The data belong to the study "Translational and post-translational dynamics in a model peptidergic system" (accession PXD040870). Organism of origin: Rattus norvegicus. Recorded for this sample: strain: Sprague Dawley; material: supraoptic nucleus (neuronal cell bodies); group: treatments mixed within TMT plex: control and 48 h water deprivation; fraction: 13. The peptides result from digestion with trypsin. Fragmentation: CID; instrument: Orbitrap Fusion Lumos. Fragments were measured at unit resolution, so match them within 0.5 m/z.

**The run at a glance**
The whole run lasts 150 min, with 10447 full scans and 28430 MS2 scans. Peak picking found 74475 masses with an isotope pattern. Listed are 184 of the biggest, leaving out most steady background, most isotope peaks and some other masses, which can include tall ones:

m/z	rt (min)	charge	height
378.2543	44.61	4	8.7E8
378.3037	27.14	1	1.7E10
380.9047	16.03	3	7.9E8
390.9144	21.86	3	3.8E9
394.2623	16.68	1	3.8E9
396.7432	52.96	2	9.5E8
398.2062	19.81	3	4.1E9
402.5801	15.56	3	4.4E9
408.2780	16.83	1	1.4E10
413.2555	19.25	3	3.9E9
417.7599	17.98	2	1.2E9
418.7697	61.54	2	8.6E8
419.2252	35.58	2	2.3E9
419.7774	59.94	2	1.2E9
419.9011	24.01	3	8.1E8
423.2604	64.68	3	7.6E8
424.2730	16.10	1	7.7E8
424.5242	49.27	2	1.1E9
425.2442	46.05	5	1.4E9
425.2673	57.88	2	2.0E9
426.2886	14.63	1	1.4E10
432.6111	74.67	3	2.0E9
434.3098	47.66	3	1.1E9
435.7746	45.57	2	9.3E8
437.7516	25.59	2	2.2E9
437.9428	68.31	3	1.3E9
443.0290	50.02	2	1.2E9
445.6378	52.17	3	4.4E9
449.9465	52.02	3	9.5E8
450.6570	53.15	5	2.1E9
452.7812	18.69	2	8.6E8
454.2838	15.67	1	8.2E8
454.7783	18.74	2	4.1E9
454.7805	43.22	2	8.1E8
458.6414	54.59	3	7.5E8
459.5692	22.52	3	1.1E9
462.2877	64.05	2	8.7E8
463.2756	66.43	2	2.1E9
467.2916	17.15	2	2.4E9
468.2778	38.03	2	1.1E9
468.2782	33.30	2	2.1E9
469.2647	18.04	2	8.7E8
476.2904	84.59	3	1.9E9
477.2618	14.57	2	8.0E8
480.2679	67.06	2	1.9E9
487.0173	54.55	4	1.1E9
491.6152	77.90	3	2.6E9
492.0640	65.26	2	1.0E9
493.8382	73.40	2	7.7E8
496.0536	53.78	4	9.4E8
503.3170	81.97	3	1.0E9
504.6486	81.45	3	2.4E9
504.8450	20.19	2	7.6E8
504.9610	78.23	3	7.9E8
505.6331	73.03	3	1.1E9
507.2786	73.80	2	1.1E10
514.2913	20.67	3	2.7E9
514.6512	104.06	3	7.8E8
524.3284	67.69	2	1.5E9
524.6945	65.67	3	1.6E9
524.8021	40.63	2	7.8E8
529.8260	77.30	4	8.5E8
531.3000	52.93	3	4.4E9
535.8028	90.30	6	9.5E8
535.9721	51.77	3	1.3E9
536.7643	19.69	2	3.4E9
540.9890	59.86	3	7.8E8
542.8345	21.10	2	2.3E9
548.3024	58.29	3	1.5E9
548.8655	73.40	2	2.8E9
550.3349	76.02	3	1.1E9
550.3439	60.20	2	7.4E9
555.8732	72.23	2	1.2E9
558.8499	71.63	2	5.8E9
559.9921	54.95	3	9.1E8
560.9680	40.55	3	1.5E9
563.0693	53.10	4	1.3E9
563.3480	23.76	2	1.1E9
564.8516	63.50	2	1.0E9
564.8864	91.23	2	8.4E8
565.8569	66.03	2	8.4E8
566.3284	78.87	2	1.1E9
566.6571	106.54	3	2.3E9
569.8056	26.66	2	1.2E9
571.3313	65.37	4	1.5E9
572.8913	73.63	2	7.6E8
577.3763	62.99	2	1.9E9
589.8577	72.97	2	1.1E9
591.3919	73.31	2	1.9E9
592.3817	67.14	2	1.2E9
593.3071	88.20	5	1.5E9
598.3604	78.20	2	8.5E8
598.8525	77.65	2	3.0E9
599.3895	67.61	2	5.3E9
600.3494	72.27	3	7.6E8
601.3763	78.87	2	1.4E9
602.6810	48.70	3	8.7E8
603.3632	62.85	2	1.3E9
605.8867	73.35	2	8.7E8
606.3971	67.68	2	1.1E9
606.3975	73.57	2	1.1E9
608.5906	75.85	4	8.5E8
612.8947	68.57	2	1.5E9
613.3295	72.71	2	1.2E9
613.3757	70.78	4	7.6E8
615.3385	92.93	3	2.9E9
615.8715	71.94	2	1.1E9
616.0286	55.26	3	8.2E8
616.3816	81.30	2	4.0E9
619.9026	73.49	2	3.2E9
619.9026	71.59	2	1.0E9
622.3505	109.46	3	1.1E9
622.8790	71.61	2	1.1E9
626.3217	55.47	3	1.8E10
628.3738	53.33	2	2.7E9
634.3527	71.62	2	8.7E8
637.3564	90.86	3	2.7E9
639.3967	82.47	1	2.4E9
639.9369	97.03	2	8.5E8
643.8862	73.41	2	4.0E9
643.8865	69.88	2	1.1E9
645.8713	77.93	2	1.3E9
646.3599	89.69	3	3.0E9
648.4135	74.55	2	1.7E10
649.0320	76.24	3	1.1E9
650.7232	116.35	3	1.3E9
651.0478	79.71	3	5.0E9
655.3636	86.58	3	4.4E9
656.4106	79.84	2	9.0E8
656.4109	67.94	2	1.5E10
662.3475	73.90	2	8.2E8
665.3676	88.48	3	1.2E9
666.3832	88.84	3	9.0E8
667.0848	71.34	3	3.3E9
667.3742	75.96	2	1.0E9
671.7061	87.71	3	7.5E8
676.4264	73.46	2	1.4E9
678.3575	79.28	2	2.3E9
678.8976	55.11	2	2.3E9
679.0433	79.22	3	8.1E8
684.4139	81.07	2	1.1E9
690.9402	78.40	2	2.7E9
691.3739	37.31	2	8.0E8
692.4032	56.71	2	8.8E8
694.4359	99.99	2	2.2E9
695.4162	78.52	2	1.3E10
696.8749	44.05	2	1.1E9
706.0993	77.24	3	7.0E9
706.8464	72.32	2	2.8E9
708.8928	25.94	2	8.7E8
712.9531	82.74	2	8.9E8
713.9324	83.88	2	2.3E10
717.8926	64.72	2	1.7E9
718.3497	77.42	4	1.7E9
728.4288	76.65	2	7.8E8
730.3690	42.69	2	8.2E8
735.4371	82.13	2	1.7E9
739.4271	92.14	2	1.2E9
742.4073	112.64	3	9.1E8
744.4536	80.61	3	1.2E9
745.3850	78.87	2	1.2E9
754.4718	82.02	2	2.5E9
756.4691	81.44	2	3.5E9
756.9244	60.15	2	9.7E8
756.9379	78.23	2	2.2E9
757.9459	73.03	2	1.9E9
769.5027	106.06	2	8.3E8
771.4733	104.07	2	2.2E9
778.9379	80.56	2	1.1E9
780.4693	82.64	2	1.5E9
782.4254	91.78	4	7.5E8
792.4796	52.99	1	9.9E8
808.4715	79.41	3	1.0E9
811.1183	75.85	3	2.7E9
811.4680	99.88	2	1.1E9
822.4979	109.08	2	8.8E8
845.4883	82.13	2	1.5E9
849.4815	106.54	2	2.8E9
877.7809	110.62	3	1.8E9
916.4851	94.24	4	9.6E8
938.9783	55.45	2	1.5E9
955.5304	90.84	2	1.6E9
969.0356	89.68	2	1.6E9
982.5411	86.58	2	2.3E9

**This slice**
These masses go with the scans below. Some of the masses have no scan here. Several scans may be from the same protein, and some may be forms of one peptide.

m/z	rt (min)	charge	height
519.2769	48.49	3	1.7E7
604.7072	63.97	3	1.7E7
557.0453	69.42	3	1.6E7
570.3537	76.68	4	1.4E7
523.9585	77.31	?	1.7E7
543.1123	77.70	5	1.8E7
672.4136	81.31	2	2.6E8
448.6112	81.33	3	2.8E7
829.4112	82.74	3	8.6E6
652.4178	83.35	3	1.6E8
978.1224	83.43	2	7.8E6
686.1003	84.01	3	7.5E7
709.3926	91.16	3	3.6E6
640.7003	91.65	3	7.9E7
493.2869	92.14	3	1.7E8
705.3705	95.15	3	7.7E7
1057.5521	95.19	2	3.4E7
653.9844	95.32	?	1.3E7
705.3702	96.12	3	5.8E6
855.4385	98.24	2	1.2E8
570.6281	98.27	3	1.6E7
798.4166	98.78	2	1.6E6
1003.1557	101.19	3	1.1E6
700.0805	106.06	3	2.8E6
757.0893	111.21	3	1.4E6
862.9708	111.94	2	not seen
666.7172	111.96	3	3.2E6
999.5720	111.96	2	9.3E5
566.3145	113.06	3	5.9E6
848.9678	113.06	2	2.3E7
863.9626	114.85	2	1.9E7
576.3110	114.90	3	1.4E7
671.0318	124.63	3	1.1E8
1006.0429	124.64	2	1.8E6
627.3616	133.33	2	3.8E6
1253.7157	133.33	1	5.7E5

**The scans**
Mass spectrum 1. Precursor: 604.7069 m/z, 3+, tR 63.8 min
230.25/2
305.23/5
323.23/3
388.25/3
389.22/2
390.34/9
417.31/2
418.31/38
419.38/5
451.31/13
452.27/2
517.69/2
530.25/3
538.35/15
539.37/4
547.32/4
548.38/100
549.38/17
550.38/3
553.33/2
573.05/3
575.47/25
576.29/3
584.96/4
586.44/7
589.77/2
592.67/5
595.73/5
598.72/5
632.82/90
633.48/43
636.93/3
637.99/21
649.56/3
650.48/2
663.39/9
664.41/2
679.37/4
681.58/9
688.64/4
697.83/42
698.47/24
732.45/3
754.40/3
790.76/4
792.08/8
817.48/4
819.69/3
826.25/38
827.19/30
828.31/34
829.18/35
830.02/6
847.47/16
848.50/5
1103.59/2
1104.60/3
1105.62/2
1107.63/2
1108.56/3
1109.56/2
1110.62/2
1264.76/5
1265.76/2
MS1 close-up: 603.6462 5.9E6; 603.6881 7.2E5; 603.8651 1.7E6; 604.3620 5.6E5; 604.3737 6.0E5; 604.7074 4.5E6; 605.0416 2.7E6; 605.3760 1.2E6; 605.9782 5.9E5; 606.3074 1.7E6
Assigned peaks: 390.34 -> a(1) | 418.31 -> b(1) | 419.38 -> b(1) M+1 | 451.31 -> y(1) | 452.27 -> y(1) M+1 | 548.38 -> y(2) | 549.38 -> y(2) M+1 | 575.47 -> b(5)^2 | 632.82 -> b(6)^2 | 649.56 -> y(6)^2 | 663.39 -> y(3) | 664.41 -> y(3) M+1 | 681.58 -> b(7)^2 | 697.83 -> y(7)^2 | 1264.76 -> b(6) | 1265.76 -> b(6) M+1
Sequences that fit: {"(+304.21)-IPSK(+304.21)DDPK(+304.21)": 0.99}

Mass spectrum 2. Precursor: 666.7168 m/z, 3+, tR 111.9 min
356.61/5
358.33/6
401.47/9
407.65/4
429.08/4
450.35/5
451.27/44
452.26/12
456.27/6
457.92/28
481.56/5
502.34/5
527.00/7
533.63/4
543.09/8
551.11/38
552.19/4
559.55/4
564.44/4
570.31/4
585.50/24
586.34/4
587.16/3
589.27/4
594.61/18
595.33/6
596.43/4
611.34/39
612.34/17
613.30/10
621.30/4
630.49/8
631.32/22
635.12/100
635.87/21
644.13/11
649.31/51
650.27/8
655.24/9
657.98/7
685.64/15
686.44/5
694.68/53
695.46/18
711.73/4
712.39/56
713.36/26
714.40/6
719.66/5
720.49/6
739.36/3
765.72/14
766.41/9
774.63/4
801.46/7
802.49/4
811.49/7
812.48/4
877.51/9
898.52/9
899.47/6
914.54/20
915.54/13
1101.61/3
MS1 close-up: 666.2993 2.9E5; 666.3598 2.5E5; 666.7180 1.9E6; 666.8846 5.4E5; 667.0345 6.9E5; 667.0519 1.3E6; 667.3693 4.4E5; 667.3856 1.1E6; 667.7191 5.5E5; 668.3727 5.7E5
Assigned peaks: 401.47 -> b(5)^2 | 451.27 -> y(1) | 452.26 -> y(1) M+1 | 457.92 -> b(6)^2 | 543.09 -> y(6)^2 | 551.11 -> b(7)^2 | 585.50 -> b(8)-H2O^2 | 594.61 -> b(8)^2 | 611.34 -> y(2) | 612.34 -> y(2) M+1 | 635.12 -> y(8)^2 | 644.13 -> b(9)^2 | 685.64 -> b(10)-H2O^2 | 694.68 -> b(10)^2 | 712.39 -> y(3) | 801.46 -> b(5) | 802.49 -> b(5) M+1 | 811.49 -> y(4) | 898.52 -> y(5) | 899.47 -> y(5) M+1 | 914.54 -> b(6) | 915.54 -> b(6) M+1
Sequences that fit: {"(+304.21)-PSLQAIWSVTC(+57.02)K(+304.21)": 0.99}

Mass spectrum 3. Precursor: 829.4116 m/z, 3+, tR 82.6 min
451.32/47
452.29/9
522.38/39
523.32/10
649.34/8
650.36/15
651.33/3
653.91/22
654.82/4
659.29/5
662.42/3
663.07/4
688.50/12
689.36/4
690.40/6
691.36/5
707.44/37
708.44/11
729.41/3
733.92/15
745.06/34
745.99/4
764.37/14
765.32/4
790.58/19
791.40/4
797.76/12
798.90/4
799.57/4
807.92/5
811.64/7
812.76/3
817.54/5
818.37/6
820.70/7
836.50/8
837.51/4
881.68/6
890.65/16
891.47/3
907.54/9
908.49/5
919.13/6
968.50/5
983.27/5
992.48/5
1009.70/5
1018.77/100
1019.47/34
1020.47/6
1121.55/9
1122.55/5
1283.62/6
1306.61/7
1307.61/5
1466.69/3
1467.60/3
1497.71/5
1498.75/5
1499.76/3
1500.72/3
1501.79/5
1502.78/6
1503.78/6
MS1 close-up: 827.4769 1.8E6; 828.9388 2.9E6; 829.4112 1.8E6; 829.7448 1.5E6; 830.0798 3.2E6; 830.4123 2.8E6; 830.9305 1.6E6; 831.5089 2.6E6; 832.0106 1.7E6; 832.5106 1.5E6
Assigned peaks: 451.32 -> y(1) | 452.29 -> y(1) M+1 | 522.38 -> y(2) | 523.32 -> y(2) M+1 | 649.34 -> b(3) | 650.36 -> y(3) | 651.33 -> y(3) M+1 | 653.91 -> b(9)^2 | 690.40 -> y(4)-NH3 | 707.44 -> y(4) | 708.44 -> y(4) M+1 | 733.92 -> b(10)^2 | 764.37 -> b(4) | 765.32 -> b(4) M+1 | 790.58 -> b(11)^2 | 836.50 -> y(5) | 837.51 -> y(5) M+1 | 890.65 -> b(13)^2 | 907.54 -> y(6) | 908.49 -> y(6) M+1 | 992.48 -> b(6) | 1018.77 -> b(16)^2 | 1121.55 -> b(7) | 1122.55 -> b(7) M+1 | 1306.61 -> b(9) | 1307.61 -> b(9) M+1 | 1466.69 -> b(10) | 1467.60 -> b(10) M+1
Sequences that fit: {"(+304.21)-NTEDPMENAC(+57.02)LAEGQAK(+304.21)": 0.99}

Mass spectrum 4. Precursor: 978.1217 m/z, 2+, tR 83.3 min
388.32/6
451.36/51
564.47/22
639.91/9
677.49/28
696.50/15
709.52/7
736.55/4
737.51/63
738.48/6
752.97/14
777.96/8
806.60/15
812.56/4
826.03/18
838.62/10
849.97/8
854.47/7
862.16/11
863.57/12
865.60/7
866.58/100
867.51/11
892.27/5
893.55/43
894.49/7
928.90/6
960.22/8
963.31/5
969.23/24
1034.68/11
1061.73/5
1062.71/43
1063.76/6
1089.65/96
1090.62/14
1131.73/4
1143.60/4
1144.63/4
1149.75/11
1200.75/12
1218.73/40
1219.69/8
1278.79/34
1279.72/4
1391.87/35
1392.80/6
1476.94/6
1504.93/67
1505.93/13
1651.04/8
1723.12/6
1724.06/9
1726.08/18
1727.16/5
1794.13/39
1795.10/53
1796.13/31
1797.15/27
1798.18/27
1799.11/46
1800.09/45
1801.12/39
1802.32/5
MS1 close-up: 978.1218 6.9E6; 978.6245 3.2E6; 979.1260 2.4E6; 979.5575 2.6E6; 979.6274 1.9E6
Assigned peaks: 451.36 -> y(1) | 564.47 -> y(2) | 639.91 -> b(6)^2 | 677.49 -> y(3) | 696.50 -> b(7)^2 | 709.52 -> a(1) | 737.51 -> b(1) | 738.48 -> b(1) M+1 | 752.97 -> b(8)^2 | 806.60 -> y(4) | 838.62 -> a(2) | 866.58 -> b(2) | 867.51 -> b(2) M+1 | 893.55 -> y(5) | 894.49 -> y(5) M+1 | 969.23 -> p-H2O^2 | 1034.68 -> a(4) | 1062.71 -> b(4) | 1063.76 -> b(4) M+1 | 1089.65 -> y(7) | 1090.62 -> y(7) M+1 | 1131.73 -> b(5)-H2O | 1149.75 -> b(5) | 1200.75 -> y(8)-H2O | 1218.73 -> y(8) | 1219.69 -> y(8) M+1 | 1278.79 -> b(6) | 1279.72 -> b(6) M+1 | 1391.87 -> b(7) | 1392.80 -> b(7) M+1 | 1476.94 -> a(8) | 1504.93 -> b(8) | 1505.93 -> b(8) M+1
Sequences that fit: {"(+304.21)-K(+304.21)EPVSELLK(+304.21)": 0.99}

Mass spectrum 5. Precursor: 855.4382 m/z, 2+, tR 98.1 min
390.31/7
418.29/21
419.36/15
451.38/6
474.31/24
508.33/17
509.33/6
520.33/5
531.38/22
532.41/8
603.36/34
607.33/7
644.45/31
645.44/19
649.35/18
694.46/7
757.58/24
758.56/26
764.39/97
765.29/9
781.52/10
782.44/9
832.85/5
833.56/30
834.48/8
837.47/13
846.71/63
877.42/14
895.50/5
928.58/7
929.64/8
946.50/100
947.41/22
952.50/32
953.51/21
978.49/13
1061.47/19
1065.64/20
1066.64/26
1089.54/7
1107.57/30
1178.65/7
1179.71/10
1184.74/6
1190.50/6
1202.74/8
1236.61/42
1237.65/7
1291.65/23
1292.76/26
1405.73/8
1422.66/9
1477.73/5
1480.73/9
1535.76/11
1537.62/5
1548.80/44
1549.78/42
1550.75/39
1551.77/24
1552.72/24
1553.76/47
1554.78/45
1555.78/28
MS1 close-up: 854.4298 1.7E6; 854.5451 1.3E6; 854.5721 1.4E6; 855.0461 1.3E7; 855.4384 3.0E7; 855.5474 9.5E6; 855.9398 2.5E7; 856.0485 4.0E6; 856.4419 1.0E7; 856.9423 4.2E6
Assigned peaks: 474.31 -> y(3) | 520.33 -> b(2) | 531.38 -> y(8)^2 | 603.36 -> y(4) | 649.35 -> b(3) | 764.39 -> b(4) | 765.29 -> b(4) M+1 | 833.56 -> y(6) | 834.48 -> y(6) M+1 | 846.71 -> p-H2O^2 | 877.42 -> b(5) | 928.58 -> y(7)-H2O | 946.50 -> y(7) | 947.41 -> y(7) M+1 | 978.49 -> b(6) | 1061.47 -> y(8) | 1089.54 -> b(7)-H2O | 1107.57 -> b(7) | 1190.50 -> y(9) | 1236.61 -> b(8) | 1237.65 -> b(8) M+1 | 1291.65 -> y(10) | 1405.73 -> b(9)-NH3 | 1422.66 -> b(9) | 1535.76 -> b(10)
Sequences that fit: {"(+304.21)-NTEDLTEEWLR": 0.99}

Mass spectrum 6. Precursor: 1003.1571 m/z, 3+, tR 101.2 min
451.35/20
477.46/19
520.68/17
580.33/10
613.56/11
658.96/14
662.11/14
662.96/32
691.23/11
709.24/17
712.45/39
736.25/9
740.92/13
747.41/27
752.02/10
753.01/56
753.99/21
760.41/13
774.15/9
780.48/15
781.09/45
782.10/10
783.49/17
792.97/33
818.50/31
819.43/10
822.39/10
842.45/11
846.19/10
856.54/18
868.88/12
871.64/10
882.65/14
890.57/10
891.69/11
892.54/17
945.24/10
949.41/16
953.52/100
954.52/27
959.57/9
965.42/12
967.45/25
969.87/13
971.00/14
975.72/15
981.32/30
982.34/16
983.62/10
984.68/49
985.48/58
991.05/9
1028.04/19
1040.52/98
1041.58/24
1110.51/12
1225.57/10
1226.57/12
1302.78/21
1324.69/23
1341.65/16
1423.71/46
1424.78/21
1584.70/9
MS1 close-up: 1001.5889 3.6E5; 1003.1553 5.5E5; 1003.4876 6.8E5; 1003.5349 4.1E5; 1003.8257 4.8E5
Assigned peaks: 451.35 -> y(1) | 477.46 -> y(5)^2 | 580.33 -> y(2) | 662.96 -> b(9)^2 | 712.45 -> b(10)^2 | 740.92 -> b(11)^2 | 747.41 -> b(4) | 760.41 -> b(12)-H2O^2 | 792.97 -> y(11)^2 | 818.50 -> b(5) | 819.43 -> b(5) M+1 | 842.45 -> y(12)^2 | 856.54 -> y(4) | 891.69 -> b(14)^2 | 949.41 -> y(14)^2 | 953.52 -> y(5) | 954.52 -> y(5) M+1 | 975.72 -> b(15)-H2O^2 | 984.68 -> b(15)^2 | 1028.04 -> b(16)^2 | 1040.52 -> y(6) | 1041.58 -> y(6) M+1 | 1110.51 -> b(7) | 1225.57 -> b(8) | 1226.57 -> y(7) | 1324.69 -> b(9) | 1341.65 -> y(8) | 1423.71 -> b(10) | 1424.78 -> b(10) M+1 | 1584.70 -> y(11)
Sequences that fit: {"(+304.21)-TNNIAYEDVVGGEDWSPM(+15.99)EEK(+304.21)": 0.99}

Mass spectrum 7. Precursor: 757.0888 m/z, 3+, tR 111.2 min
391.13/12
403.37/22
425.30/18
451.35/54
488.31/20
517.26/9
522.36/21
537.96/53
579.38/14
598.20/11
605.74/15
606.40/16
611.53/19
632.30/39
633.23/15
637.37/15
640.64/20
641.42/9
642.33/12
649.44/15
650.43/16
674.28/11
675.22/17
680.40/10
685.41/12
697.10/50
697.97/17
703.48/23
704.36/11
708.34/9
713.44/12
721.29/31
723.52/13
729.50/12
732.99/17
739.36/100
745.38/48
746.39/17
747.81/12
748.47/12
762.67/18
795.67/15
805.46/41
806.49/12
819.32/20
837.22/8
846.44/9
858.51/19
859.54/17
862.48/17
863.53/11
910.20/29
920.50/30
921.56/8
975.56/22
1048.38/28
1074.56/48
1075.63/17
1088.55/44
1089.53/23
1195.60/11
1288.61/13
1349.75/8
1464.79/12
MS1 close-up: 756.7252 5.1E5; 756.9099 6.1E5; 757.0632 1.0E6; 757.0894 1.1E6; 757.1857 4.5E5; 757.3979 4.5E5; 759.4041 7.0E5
Assigned peaks: 403.37 -> y(5)^2 | 451.35 -> y(1) | 522.36 -> y(2) | 537.96 -> b(8)^2 | 598.20 -> y(8)^2 | 611.53 -> b(9)^2 | 637.37 -> y(3) | 708.34 -> y(4) | 732.99 -> b(11)^2 | 805.46 -> y(5) | 806.49 -> y(5) M+1 | 862.48 -> b(6) | 863.53 -> b(6) M+1 | 910.20 -> b(15)^2 | 920.50 -> y(6) | 921.56 -> y(6) M+1 | 975.56 -> b(7) | 1074.56 -> b(8) | 1075.63 -> b(8) M+1 | 1195.60 -> y(8) | 1349.75 -> b(10) | 1464.79 -> b(11)
Sequences that fit: {"(+304.21)-LGC(+57.02)GGILVFQDPADAK(+304.21)": 0.99}

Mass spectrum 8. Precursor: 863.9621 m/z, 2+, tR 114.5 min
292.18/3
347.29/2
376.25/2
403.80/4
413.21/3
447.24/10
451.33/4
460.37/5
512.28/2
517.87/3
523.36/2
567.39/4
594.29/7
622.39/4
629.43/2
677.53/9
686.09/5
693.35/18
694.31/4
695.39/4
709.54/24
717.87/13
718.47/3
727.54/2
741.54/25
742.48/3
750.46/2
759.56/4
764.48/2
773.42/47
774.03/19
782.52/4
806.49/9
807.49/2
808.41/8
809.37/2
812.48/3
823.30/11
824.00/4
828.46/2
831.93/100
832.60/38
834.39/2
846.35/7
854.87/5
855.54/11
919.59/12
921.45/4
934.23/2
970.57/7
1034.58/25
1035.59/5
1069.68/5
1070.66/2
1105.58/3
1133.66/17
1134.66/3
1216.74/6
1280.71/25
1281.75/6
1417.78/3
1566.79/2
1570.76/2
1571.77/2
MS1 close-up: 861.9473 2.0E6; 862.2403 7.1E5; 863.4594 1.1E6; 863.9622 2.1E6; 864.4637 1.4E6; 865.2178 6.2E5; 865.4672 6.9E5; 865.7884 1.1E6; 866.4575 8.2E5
Assigned peaks: 292.18 -> y(2)-H2O | 376.25 -> b(1) | 447.24 -> y(3) | 517.87 -> y(8)^2 | 523.36 -> b(2) | 622.39 -> b(3) | 693.35 -> y(5) or b(4) | 709.54 -> b(10)^2 | 773.42 -> b(11)^2 | 806.49 -> b(5) | 807.49 -> b(5) M+1 | 808.41 -> y(6) | 809.37 -> y(6) M+1 | 919.59 -> b(6) | 921.45 -> y(7) | 1034.58 -> y(8) or b(7) | 1105.58 -> y(9) | 1133.66 -> b(8) | 1134.66 -> b(8) M+1 | 1280.71 -> b(9) | 1281.75 -> b(9) M+1 | 1417.78 -> b(10)
Sequences that fit: {"(+304.21)-AM(+15.99)VALIDVFHQY": 0.99}

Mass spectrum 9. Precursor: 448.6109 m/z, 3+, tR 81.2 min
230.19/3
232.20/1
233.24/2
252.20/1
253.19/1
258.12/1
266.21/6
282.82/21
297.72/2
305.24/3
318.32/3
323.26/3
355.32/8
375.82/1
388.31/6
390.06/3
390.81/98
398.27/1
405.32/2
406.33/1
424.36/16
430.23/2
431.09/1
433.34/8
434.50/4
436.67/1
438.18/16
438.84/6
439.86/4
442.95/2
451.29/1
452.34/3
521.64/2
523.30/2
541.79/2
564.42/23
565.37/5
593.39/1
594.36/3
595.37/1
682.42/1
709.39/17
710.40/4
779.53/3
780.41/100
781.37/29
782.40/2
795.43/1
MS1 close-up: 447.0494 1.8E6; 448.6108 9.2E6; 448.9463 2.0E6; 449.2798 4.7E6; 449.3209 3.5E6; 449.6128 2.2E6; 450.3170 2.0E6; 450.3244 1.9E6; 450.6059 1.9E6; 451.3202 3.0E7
Assigned peaks: 282.82 -> y(2)^2 | 318.32 -> y(3)^2 | 355.32 -> b(4)^2 | 390.81 -> b(5)^2 | 424.36 -> a(1) | 433.34 -> y(1)-H2O | 452.34 -> b(1) | 523.30 -> b(2) | 564.42 -> y(2) | 565.37 -> y(2) M+1 | 594.36 -> b(3) | 595.37 -> b(3) M+1 | 709.39 -> b(4) | 710.40 -> b(4) M+1 | 780.41 -> b(5) | 781.37 -> b(5) M+1
Sequences that fit: {"(+304.21)-FAADAIK(+304.21)": 0.98}

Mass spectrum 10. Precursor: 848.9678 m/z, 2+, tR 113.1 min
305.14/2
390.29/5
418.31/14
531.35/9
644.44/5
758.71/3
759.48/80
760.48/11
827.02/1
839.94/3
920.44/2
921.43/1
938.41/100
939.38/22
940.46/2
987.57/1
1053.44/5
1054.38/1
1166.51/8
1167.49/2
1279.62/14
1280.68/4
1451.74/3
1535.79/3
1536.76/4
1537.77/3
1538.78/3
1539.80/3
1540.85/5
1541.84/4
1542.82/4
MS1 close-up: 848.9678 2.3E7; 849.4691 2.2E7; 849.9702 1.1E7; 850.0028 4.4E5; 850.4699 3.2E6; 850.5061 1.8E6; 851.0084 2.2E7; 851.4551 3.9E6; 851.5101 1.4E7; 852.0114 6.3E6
Assigned peaks: 390.29 -> a(1) | 418.31 -> b(1) | 531.35 -> b(2) | 644.44 -> b(3) | 759.48 -> b(4) | 760.48 -> b(4) M+1 | 839.94 -> p-H2O^2 | 920.44 -> y(8)-H2O | 938.41 -> y(8) | 939.38 -> y(8) M+1 | 987.57 -> b(6) | 1053.44 -> y(9) | 1054.38 -> y(9) M+1 | 1166.51 -> y(10) | 1167.49 -> y(10) M+1 | 1279.62 -> y(11) | 1280.68 -> y(11) M+1 | 1451.74 -> b(10)
Sequences that fit: {"(+304.21)-IILDPMTFSEAR": 0.99}

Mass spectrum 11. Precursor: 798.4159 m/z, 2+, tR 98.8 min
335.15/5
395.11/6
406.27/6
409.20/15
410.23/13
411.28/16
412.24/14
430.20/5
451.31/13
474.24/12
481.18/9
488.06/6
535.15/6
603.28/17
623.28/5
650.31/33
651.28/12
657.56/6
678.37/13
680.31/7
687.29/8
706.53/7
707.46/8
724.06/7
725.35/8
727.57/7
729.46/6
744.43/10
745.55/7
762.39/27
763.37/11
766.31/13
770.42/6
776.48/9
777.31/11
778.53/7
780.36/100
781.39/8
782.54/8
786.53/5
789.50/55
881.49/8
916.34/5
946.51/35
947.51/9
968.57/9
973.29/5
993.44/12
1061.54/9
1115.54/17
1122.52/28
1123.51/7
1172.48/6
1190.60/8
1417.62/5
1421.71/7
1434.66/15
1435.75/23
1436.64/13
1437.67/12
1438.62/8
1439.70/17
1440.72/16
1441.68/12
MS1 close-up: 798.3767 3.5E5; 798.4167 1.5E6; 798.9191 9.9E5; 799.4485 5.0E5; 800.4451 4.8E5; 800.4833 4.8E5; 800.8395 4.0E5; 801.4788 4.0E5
Against scan 5, the neutral mass is about 114.04 Da lighter. Shared peaks include that scan's y(3), y(4), y(7), y(8) and y(9). Shifted by that mass: that scan's b(2) to 406.27 (b(1) here), b(3) to 535.15 (b(2) here), b(4) to 650.31 (b(3) here), b(5) to 763.37 (b(4) here), b(7) to 993.44 (b(6) here).
Assigned peaks: 406.27 -> b(1) | 474.24 -> y(3) | 535.15 -> b(2) | 603.28 -> y(4) | 650.31 -> b(3) | 651.28 -> b(3) M+1 | 763.37 -> b(4) | 789.50 -> p-H2O^2 | 946.51 -> y(7) | 947.51 -> y(7) M+1 | 993.44 -> b(6) | 1061.54 -> y(8) | 1122.52 -> b(7) | 1123.51 -> b(7) M+1 | 1172.48 -> y(9)-H2O | 1190.60 -> y(9) | 1421.71 -> b(9)
Sequences that fit: {"(+304.21)-TEDLTEEWLR": 0.99}

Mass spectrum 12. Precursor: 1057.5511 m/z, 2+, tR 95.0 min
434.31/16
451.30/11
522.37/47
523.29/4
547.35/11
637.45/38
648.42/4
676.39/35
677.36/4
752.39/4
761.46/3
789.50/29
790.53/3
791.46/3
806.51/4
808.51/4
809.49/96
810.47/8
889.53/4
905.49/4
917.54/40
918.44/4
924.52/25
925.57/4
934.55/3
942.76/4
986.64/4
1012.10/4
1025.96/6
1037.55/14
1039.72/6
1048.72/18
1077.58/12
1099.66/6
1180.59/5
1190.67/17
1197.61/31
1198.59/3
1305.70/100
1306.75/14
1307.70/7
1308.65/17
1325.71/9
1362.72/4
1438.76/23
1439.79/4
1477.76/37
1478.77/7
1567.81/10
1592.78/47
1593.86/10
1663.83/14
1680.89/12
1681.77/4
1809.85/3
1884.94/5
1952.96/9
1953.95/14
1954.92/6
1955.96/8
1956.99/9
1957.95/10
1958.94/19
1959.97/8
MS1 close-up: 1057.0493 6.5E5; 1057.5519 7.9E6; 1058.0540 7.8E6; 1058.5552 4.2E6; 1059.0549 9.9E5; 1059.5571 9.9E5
Assigned peaks: 434.31 -> b(1) | 451.30 -> y(1) | 522.37 -> y(2) | 523.29 -> y(2) M+1 | 547.35 -> b(2) | 637.45 -> y(3) | 648.42 -> a(3) | 676.39 -> b(3) | 677.36 -> b(3) M+1 | 752.39 -> y(4) | 761.46 -> a(4) | 789.50 -> b(4) | 790.53 -> b(4) M+1 | 791.46 -> y(5)-H2O | 809.49 -> y(5) | 810.47 -> y(5) M+1 | 889.53 -> a(5) | 917.54 -> b(5) | 918.44 -> b(5) M+1 | 924.52 -> y(6) | 925.57 -> y(6) M+1 | 1037.55 -> y(7) | 1048.72 -> p-H2O^2 | 1077.58 -> b(6) | 1180.59 -> y(8)-NH3 | 1190.67 -> b(7) | 1197.61 -> y(8) | 1198.59 -> y(8) M+1 | 1305.70 -> b(8) | 1306.75 -> b(8) M+1 | 1308.65 -> y(9)-NH3 | 1325.71 -> y(9) | 1362.72 -> b(9) | 1438.76 -> y(10) | 1439.79 -> y(10) M+1 | 1477.76 -> b(10) | 1478.77 -> b(10) M+1 | 1567.81 -> y(11) | 1592.78 -> b(11) | 1593.86 -> b(11) M+1 | 1663.83 -> b(12) | 1680.89 -> y(12) | 1681.77 -> y(12) M+1
Sequences that fit: {"(+304.21)-ELELQC(+57.02)LDGDDAK(+304.21)": 0.99}

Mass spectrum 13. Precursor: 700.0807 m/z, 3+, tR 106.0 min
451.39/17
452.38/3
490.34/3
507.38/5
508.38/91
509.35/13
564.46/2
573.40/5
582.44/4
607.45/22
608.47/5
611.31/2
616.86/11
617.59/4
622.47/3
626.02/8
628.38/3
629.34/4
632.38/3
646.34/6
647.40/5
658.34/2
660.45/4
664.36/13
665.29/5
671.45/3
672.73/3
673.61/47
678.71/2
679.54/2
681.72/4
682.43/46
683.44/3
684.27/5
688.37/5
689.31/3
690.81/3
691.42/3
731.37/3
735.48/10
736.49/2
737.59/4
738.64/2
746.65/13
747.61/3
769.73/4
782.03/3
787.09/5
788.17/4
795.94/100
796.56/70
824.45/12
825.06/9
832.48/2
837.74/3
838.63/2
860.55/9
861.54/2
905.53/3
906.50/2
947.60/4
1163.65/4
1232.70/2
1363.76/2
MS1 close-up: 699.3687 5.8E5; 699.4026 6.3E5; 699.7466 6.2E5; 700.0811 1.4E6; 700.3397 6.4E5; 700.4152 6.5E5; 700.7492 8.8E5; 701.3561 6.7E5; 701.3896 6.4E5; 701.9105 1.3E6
Assigned peaks: 451.39 -> y(1) | 452.38 -> y(1) M+1 | 490.34 -> y(2)-H2O | 508.38 -> y(2) | 509.35 -> y(2) M+1 | 582.44 -> b(8)^2 | 607.45 -> y(3) | 608.47 -> y(3) M+1 | 616.86 -> b(9)-H2O^2 | 626.02 -> b(9)^2 | 632.38 -> a(3) | 660.45 -> b(3) | 673.61 -> b(10)-H2O^2 | 682.43 -> b(10)^2 | 735.48 -> y(4) | 736.49 -> y(4) M+1 | 746.65 -> b(11)^2 | 795.94 -> b(12)^2 | 824.45 -> b(13)^2 | 860.55 -> b(5) | 861.54 -> b(5) M+1 | 947.60 -> b(6) | 1163.65 -> b(8) | 1232.70 -> b(9)-H2O | 1363.76 -> b(10)
Sequences that fit: {"(+304.21)-ELLSISSESLQVGK(+304.21)": 0.99}

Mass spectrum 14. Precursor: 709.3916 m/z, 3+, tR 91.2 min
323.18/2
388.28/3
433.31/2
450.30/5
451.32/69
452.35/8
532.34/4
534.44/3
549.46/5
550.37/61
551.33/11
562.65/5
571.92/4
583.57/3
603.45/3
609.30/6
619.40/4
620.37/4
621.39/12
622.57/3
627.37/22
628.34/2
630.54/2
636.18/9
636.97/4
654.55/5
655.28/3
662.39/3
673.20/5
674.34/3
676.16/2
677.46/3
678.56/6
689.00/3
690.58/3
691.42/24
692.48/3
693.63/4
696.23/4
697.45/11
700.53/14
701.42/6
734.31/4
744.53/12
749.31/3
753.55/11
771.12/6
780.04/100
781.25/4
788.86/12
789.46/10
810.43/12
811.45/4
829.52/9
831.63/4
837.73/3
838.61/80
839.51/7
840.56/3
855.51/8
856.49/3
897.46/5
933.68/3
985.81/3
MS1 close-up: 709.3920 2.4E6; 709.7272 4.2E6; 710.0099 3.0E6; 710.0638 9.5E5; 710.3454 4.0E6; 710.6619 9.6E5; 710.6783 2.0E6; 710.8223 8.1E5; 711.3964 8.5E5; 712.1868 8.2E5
Assigned peaks: 451.32 -> y(1) | 452.35 -> y(1) M+1 | 532.34 -> y(2)-H2O | 550.37 -> y(2) | 551.33 -> y(2) M+1 | 621.39 -> y(3) | 622.57 -> y(3) M+1 | 627.37 -> b(9)-H2O^2 | 636.18 -> b(9)^2 | 691.42 -> y(4)-NH3 | 692.48 -> y(4)-NH3 M+1 | 697.45 -> b(3) | 744.53 -> b(11)-H2O^2 | 753.55 -> b(11)^2 | 780.04 -> b(12)-H2O^2 | 788.86 -> b(12)^2 | 810.43 -> b(4) | 811.45 -> b(4) M+1 | 829.52 -> b(13)-H2O^2 | 838.61 -> b(13)^2 | 855.51 -> y(5) | 856.49 -> y(5) M+1 | 897.46 -> b(5)
Sequences that fit: {"(+304.21)-QTYLSSGTEFSAVK(+304.21)": 0.99}

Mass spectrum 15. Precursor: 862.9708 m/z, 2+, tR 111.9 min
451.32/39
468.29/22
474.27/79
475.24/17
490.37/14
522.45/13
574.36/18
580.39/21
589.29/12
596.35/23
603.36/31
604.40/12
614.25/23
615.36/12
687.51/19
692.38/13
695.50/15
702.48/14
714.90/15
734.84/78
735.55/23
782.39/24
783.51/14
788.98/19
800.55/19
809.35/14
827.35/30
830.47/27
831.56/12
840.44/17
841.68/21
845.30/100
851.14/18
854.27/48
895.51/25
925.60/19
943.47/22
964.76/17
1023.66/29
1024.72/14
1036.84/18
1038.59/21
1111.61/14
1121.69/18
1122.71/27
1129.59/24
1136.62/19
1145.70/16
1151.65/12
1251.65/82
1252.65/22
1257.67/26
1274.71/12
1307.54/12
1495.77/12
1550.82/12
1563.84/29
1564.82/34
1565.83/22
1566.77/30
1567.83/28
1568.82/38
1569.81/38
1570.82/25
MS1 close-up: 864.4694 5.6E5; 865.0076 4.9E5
Assigned peaks: 468.29 -> b(1) | 474.27 -> y(4) | 475.24 -> y(4) M+1 | 589.29 -> y(5) | 596.35 -> b(2) | 702.48 -> y(6) | 782.39 -> b(3) | 783.51 -> b(3) M+1 | 830.47 -> y(7) | 831.56 -> y(7) M+1 | 854.27 -> p-H2O^2 | 895.51 -> b(4) | 943.47 -> y(8) | 1023.66 -> b(5) | 1024.72 -> b(5) M+1 | 1111.61 -> y(9)-H2O | 1129.59 -> y(9) | 1136.62 -> b(6) | 1251.65 -> b(7) | 1252.65 -> b(7) M+1 | 1257.67 -> y(10) | 1550.82 -> b(10)
Sequences that fit: {"(+304.21)-YQWLQIDLGER": 0.99}

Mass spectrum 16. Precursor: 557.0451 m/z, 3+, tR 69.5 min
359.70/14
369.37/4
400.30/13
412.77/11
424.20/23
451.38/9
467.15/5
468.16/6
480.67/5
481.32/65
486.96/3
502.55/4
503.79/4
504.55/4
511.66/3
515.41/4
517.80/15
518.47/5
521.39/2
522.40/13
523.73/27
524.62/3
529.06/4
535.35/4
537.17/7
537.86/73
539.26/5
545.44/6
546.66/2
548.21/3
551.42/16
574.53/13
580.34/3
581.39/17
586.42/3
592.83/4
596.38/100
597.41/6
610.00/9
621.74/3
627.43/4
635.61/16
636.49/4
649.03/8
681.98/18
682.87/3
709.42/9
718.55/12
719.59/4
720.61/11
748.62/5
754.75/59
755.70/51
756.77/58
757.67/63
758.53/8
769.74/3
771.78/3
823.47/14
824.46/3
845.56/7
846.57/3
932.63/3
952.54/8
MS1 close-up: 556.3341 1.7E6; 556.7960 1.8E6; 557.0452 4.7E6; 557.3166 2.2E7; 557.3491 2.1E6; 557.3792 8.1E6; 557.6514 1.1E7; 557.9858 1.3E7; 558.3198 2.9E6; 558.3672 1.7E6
Assigned peaks: 412.77 -> b(2)^2 | 451.38 -> y(1) | 517.80 -> b(4)^2 | 522.40 -> y(2) | 551.42 -> p-H2O^3 | 574.53 -> b(5)^2 | 610.00 -> b(6)^2 | 635.61 -> y(3) | 636.49 -> y(3) M+1 | 709.42 -> a(1) | 748.62 -> y(4) | 845.56 -> y(5) | 846.57 -> y(5) M+1 | 932.63 -> y(6)
Sequences that fit: {"(+304.21)-K(+304.21)SPLLAK(+304.21)": 0.90}

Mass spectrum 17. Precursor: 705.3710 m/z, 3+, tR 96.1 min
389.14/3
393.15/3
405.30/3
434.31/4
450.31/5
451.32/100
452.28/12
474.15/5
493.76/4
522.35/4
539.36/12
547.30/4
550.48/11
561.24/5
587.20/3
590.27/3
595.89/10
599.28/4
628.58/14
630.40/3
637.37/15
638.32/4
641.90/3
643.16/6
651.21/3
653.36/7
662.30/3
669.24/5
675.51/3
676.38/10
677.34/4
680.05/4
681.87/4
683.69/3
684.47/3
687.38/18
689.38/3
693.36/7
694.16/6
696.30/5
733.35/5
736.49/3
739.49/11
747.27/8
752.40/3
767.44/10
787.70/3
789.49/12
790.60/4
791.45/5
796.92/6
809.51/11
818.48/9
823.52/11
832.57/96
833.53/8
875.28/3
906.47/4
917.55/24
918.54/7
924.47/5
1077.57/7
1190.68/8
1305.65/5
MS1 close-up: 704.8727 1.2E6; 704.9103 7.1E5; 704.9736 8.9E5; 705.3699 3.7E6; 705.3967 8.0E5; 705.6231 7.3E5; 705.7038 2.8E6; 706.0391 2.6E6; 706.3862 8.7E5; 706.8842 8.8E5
The same neutral mass as scan 12, in a different charge state. Recurring here: that scan's b(7), b(8), y(1), y(2), y(3), y(4), y(5) and y(6).
Assigned peaks: 451.32 -> y(1) | 452.28 -> y(1) M+1 | 522.35 -> y(2) | 539.36 -> b(6)^2 | 547.30 -> b(2) | 595.89 -> b(7)^2 | 599.28 -> y(8)^2 | 637.37 -> y(3) | 638.32 -> y(3) M+1 | 653.36 -> b(8)^2 | 676.38 -> b(3) | 677.34 -> b(3) M+1 | 681.87 -> b(9)^2 | 739.49 -> b(10)^2 | 752.40 -> y(4) | 789.49 -> b(4) | 790.60 -> b(4) M+1 | 791.45 -> y(5)-H2O | 796.92 -> b(11)^2 | 809.51 -> y(5) | 823.52 -> b(12)-H2O^2 | 832.57 -> b(12)^2 | 906.47 -> y(6)-H2O | 917.55 -> b(5) | 918.54 -> b(5) M+1 | 924.47 -> y(6) | 1077.57 -> b(6) | 1190.68 -> b(7) | 1305.65 -> b(8)
Sequences that fit: {"(+304.21)-ELELQC(+57.02)LDGDDAK(+304.21)": 0.99}

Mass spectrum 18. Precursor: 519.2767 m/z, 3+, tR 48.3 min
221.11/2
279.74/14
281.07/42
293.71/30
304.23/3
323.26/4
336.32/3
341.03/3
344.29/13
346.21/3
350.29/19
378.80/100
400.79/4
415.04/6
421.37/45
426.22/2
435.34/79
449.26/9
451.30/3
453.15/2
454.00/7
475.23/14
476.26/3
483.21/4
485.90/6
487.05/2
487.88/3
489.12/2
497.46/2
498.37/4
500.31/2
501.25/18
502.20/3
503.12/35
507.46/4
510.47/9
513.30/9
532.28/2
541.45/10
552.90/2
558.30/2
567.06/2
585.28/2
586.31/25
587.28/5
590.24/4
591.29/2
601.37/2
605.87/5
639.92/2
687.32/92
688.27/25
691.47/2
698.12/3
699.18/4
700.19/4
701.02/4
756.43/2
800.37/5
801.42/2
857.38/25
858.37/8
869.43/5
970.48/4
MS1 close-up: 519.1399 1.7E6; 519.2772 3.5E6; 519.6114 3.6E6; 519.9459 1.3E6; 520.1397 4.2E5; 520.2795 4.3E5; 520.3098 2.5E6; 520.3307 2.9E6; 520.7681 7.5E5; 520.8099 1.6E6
Assigned peaks: 293.71 -> b(3)^2 | 344.29 -> y(6)^2 | 346.21 -> y(3) | 350.29 -> b(4)^2 | 378.80 -> b(5)^2 | 400.79 -> y(7)^2 | 421.37 -> a(2) | 435.34 -> b(6)^2 | 449.26 -> b(2) | 475.23 -> y(4) | 476.26 -> y(4) M+1 | 485.90 -> y(9)^2 | 513.30 -> p-H2O^3 | 541.45 -> b(8)^2 | 558.30 -> a(3) | 586.31 -> b(3) | 587.28 -> b(3) M+1 | 590.24 -> y(5) | 605.87 -> b(9)^2 | 687.32 -> y(6) | 688.27 -> y(6) M+1 | 691.47 -> b(11)^2 | 756.43 -> b(5) | 800.37 -> y(7) | 801.42 -> y(7) M+1 | 857.38 -> y(8) | 858.37 -> y(8) M+1 | 869.43 -> b(6) | 970.48 -> y(9)
Sequences that fit: {"(+304.21)-SGHLGLPDEGNR": 0.99}

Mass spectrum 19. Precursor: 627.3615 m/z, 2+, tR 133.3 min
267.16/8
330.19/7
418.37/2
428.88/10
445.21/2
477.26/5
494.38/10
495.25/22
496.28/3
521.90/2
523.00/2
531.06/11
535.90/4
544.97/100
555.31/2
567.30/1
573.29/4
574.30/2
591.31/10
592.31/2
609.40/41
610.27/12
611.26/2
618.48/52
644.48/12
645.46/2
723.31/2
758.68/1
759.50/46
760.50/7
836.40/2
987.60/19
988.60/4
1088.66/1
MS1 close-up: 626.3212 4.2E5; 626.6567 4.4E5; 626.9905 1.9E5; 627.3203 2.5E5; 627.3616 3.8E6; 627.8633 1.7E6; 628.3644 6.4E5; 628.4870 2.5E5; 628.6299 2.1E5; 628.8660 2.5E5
Against scan 10, the neutral mass is about 443.21 Da lighter. Recurring here: scan 10's b(1), b(3), b(4) and b(6). Moved by the same mass: that scan's y(8) to 495.25 (y(4) here), y(9) to 610.27 (y(5) here).
Assigned peaks: 267.16 -> y(2) | 418.37 -> b(1) | 477.26 -> y(4)-H2O | 495.25 -> y(4) | 496.28 -> y(4) M+1 | 610.27 -> y(5) | 611.26 -> y(5) M+1 | 618.48 -> p-H2O^2 | 644.48 -> b(3) | 645.46 -> b(3) M+1 | 759.50 -> b(4) | 760.50 -> b(4) M+1 | 987.60 -> b(6) | 988.60 -> b(6) M+1 | 1088.66 -> b(7)
Sequences that fit: {"(+304.21)-IILDPMTF": 0.99}

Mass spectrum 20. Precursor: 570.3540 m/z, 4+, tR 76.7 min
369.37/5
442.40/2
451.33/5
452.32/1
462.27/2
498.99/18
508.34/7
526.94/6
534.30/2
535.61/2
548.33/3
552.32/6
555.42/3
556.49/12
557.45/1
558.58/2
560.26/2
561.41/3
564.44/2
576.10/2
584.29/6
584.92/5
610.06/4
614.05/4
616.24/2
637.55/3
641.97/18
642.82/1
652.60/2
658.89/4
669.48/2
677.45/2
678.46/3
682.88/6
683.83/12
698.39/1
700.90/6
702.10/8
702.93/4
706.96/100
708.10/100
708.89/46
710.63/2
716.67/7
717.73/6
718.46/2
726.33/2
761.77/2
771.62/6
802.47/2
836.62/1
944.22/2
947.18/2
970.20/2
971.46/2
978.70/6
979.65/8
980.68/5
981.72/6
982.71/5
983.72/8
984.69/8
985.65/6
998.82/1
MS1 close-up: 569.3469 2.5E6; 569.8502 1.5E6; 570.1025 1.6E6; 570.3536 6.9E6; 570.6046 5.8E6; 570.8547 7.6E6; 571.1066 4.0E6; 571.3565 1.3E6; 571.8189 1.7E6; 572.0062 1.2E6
Assigned peaks: 451.33 -> y(1) | 452.32 -> y(1) M+1 | 498.99 -> y(3)^2 | 556.49 -> y(4)^2 | 584.29 -> b(4)^2 | 614.05 -> y(5)^2 | 641.97 -> b(5)^2 | 678.46 -> y(6)^2 | 771.62 -> y(7)^2 | 978.70 -> y(3)-H2O | 979.65 -> y(3)-NH3 | 980.68 -> y(3)-NH3 M+1
Sequences that fit: {"(+304.21)-K(+304.21)WEDDLK(+304.21)K(+304.21)": 0.99}

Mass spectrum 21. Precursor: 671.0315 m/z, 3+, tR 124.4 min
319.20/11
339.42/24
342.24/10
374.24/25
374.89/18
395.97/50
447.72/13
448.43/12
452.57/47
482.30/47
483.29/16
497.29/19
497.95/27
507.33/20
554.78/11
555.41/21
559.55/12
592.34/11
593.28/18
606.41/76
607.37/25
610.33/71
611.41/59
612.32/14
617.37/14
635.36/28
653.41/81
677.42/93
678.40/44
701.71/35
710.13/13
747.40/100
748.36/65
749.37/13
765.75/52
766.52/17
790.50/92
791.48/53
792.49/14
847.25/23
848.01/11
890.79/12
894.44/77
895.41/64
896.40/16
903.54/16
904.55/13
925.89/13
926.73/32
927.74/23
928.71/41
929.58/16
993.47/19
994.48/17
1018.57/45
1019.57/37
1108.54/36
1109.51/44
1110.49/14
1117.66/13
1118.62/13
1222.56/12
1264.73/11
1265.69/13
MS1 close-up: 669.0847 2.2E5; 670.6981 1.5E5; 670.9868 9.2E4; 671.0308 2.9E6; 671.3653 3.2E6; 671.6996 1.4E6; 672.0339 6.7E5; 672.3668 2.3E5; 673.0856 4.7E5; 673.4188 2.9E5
Assigned peaks: 319.20 -> y(3) | 339.42 -> b(4)^2 | 374.24 -> y(6)^2 | 447.72 -> y(7)^2 | 482.30 -> y(4) | 483.29 -> y(4) M+1 | 497.29 -> y(8)^2 | 507.33 -> b(2) | 554.78 -> y(9)^2 | 559.55 -> b(8)^2 | 592.34 -> y(5)-H2O | 593.28 -> y(5)-NH3 | 606.41 -> b(3) | 607.37 -> b(3) M+1 | 610.33 -> y(5) | 677.42 -> b(4) | 678.40 -> b(4) M+1 | 701.71 -> b(10)^2 | 747.40 -> y(6) | 765.75 -> b(11)^2 | 790.50 -> b(5) | 791.48 -> b(5) M+1 | 847.25 -> b(12)^2 | 890.79 -> b(13)^2 | 894.44 -> y(7) | 903.54 -> b(6) | 993.47 -> y(8) | 1018.57 -> b(7) | 1108.54 -> y(9) | 1117.66 -> b(8) | 1264.73 -> b(9)
Sequences that fit: {"(+304.21)-AMVALIDVFHQYSGR": 0.99}

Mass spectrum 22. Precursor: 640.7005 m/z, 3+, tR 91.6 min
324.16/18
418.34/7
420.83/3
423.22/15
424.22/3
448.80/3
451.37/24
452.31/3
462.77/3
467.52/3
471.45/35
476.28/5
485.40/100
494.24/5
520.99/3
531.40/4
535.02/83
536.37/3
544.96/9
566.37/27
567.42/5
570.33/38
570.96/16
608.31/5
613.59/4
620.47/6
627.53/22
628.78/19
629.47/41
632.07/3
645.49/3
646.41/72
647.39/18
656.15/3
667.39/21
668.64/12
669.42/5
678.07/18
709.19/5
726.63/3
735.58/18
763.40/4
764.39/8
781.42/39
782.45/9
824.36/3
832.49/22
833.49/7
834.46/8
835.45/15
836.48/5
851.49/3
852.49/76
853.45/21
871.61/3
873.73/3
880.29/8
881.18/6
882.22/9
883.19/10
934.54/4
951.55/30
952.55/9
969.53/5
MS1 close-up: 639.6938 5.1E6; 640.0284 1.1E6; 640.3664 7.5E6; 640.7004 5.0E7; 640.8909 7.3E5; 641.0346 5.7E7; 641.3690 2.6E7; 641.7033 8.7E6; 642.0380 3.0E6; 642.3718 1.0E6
Assigned peaks: 418.34 -> b(1) | 451.37 -> y(1) | 452.31 -> y(1) M+1 | 485.40 -> b(5)^2 | 531.40 -> b(2) | 535.02 -> b(6)^2 | 544.96 -> y(7)^2 | 566.37 -> y(2) | 567.42 -> y(2) M+1 | 570.33 -> b(7)^2 | 627.53 -> b(8)^2 | 646.41 -> b(3) | 647.39 -> b(3) M+1 | 667.39 -> y(3) | 678.07 -> b(9)^2 | 735.58 -> b(10)^2 | 763.40 -> y(4)-H2O | 764.39 -> y(4)-NH3 | 781.42 -> y(4) | 782.45 -> y(4) M+1 | 832.49 -> b(4) | 833.49 -> b(4) M+1 | 834.46 -> y(5)-H2O | 835.45 -> y(5)-NH3 | 836.48 -> y(5)-NH3 M+1 | 852.49 -> y(5) | 853.45 -> y(5) M+1 | 934.54 -> y(6)-NH3 | 951.55 -> y(6) | 952.55 -> y(6) M+1 | 969.53 -> b(5)
Sequences that fit: {"(+304.21)-ILDWHVANTDK(+304.21)": 0.99}

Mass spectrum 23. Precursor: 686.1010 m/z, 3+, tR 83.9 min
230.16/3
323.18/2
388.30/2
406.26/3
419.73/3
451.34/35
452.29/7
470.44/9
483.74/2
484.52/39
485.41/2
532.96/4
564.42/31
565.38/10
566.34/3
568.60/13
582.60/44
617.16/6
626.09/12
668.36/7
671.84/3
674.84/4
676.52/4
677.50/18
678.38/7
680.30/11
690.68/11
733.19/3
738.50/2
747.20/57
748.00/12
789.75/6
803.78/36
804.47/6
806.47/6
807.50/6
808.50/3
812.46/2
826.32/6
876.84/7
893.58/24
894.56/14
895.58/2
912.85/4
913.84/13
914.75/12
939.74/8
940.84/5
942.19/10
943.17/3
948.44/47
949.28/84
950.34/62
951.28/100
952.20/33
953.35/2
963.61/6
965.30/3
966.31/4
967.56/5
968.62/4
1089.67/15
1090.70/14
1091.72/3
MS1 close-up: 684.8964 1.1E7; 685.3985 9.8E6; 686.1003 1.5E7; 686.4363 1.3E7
Against scan 4, the neutral mass is about 101.05 Da heavier. Recurring here: that scan's y(1), y(2), y(3), y(4), y(5) and y(7). Shifted by that mass, divided by the ion's charge: scan 4's b(2) to 967.56 (b(3) here), b(6)^2 to 690.68 (b(7)^2 here), b(7)^2 to 747.20 (b(8)^2 here), b(8)^2 to 803.78 (b(9)^2 here).
Assigned peaks: 406.26 -> b(1) | 451.34 -> y(1) | 452.29 -> y(1) M+1 | 484.52 -> b(3)^2 | 532.96 -> b(4)^2 | 564.42 -> y(2) | 565.38 -> y(2) M+1 | 582.60 -> b(5)^2 | 626.09 -> b(6)^2 | 677.50 -> y(3) | 678.38 -> y(3) M+1 | 680.30 -> p-H2O^3 | 690.68 -> b(7)^2 | 747.20 -> b(8)^2 | 803.78 -> b(9)^2 | 806.47 -> y(4) | 893.58 -> y(5) | 894.56 -> y(5) M+1 | 967.56 -> b(3) | 968.62 -> b(3) M+1 | 1089.67 -> y(7)
Sequences that fit: {"(+304.21)-TK(+304.21)EPVSELLK(+304.21)": 0.99}

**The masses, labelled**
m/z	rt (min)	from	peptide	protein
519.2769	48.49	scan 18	(+304.21)-SGHLGLPDEGNR	Scg2
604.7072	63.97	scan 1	(+304.21)-IPSK(+304.21)DDPK(+304.21)	Tecpr1
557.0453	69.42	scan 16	(+304.21)-K(+304.21)SPLLAK(+304.21)	Nsun2
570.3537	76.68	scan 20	(+304.21)-K(+304.21)WEDDLK(+304.21)K(+304.21)	Ppp1r12a
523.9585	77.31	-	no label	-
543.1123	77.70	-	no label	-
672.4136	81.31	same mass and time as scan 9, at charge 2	(+304.21)-FAADAIK(+304.21)	Taldo1
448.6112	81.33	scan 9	(+304.21)-FAADAIK(+304.21)	Taldo1
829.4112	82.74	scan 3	(+304.21)-NTEDPMENAC(+57.02)LAEGQAK(+304.21)	Tecpr1
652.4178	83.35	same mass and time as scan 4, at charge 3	(+304.21)-K(+304.21)EPVSELLK(+304.21)	Ctsd
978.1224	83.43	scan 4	(+304.21)-K(+304.21)EPVSELLK(+304.21)	Ctsd
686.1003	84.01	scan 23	(+304.21)-TK(+304.21)EPVSELLK(+304.21)	Ctsd
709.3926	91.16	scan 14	(+304.21)-QTYLSSGTEFSAVK(+304.21)	Cntnap4
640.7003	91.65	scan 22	(+304.21)-ILDWHVANTDK(+304.21)	Taldo1
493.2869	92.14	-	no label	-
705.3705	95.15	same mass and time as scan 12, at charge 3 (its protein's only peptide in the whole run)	(+304.21)-ELELQC(+57.02)LDGDDAK(+304.21)	Slc4a1 (rests on one peptide)
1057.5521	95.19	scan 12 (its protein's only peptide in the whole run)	(+304.21)-ELELQC(+57.02)LDGDDAK(+304.21)	Slc4a1 (rests on one peptide)
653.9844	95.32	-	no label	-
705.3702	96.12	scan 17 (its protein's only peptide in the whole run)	(+304.21)-ELELQC(+57.02)LDGDDAK(+304.21)	Slc4a1 (rests on one peptide)
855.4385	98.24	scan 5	(+304.21)-NTEDLTEEWLR	Gmfb
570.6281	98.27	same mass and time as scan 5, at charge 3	(+304.21)-NTEDLTEEWLR	Gmfb
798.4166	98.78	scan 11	(+304.21)-TEDLTEEWLR	Gmfb
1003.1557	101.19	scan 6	(+304.21)-TNNIAYEDVVGGEDWSPM(+15.99)EEK(+304.21)	Scg2
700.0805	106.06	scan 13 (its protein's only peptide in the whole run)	(+304.21)-ELLSISSESLQVGK(+304.21)	Sike1 (rests on one peptide)
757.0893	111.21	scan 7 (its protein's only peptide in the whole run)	(+304.21)-LGC(+57.02)GGILVFQDPADAK(+304.21)	Parp10 (rests on one peptide)
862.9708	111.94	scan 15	(+304.21)-YQWLQIDLGER	Cntnap4
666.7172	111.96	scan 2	(+304.21)-PSLQAIWSVTC(+57.02)K(+304.21)	Tecpr1
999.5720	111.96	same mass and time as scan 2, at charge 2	(+304.21)-PSLQAIWSVTC(+57.02)K(+304.21)	Tecpr1
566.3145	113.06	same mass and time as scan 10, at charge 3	(+304.21)-IILDPMTFSEAR	Ctnna2
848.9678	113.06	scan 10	(+304.21)-IILDPMTFSEAR	Ctnna2
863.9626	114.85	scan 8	(+304.21)-AM(+15.99)VALIDVFHQY	S100b
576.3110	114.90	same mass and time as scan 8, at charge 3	(+304.21)-AM(+15.99)VALIDVFHQY	S100b
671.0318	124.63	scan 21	(+304.21)-AMVALIDVFHQYSGR	S100b
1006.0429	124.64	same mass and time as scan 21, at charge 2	(+304.21)-AMVALIDVFHQYSGR	S100b
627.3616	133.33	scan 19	(+304.21)-IILDPMTF	Ctnna2
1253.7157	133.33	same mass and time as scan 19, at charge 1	(+304.21)-IILDPMTF	Ctnna2

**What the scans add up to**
- Scans 1, 2 and 3: 3 peptides of Tectonin beta-propeller repeat-containing protein 1 (Tecpr1, Q3ZBA0). These scans cover residues 178-185, 454-470 and 731-742 of its 1166 residues.
- Scans 4 and 23: 2 peptides of Cathepsin D (Ctsd, P24268). These scans cover residues 63-72 of its 407 residues.
- Scans 5 and 11: 2 peptides of Glia maturation factor beta (Gmfb, Q63228). These scans cover residues 125-135 of its 142 residues.
- Scans 6 and 18: 2 peptides of Secretogranin-2 (Scg2, P10362). These scans cover residues 238-258 and 287-298 of its 619 residues.
- Scans 8 and 21: 2 peptides of Protein S100-B (S100b, P04631). These scans cover residues 7-21 of its 92 residues.
- Scans 9 and 22: 2 peptides of Transaldolase (Taldo1, Q9EQS0). These scans cover residues 193-203 and 315-321 of its 337 residues.
- Scans 10 and 19: 2 peptides of Catenin alpha-2 (Ctnna2, A0ABK0LFY4). These scans cover residues 300-311 of its 966 residues.
- Scans 14 and 15: 2 peptides of Contactin associated protein family member 4 (Cntnap4, A0ABK0L7V6). These scans cover residues 114-124 and 1162-1175 of its 1395 residues.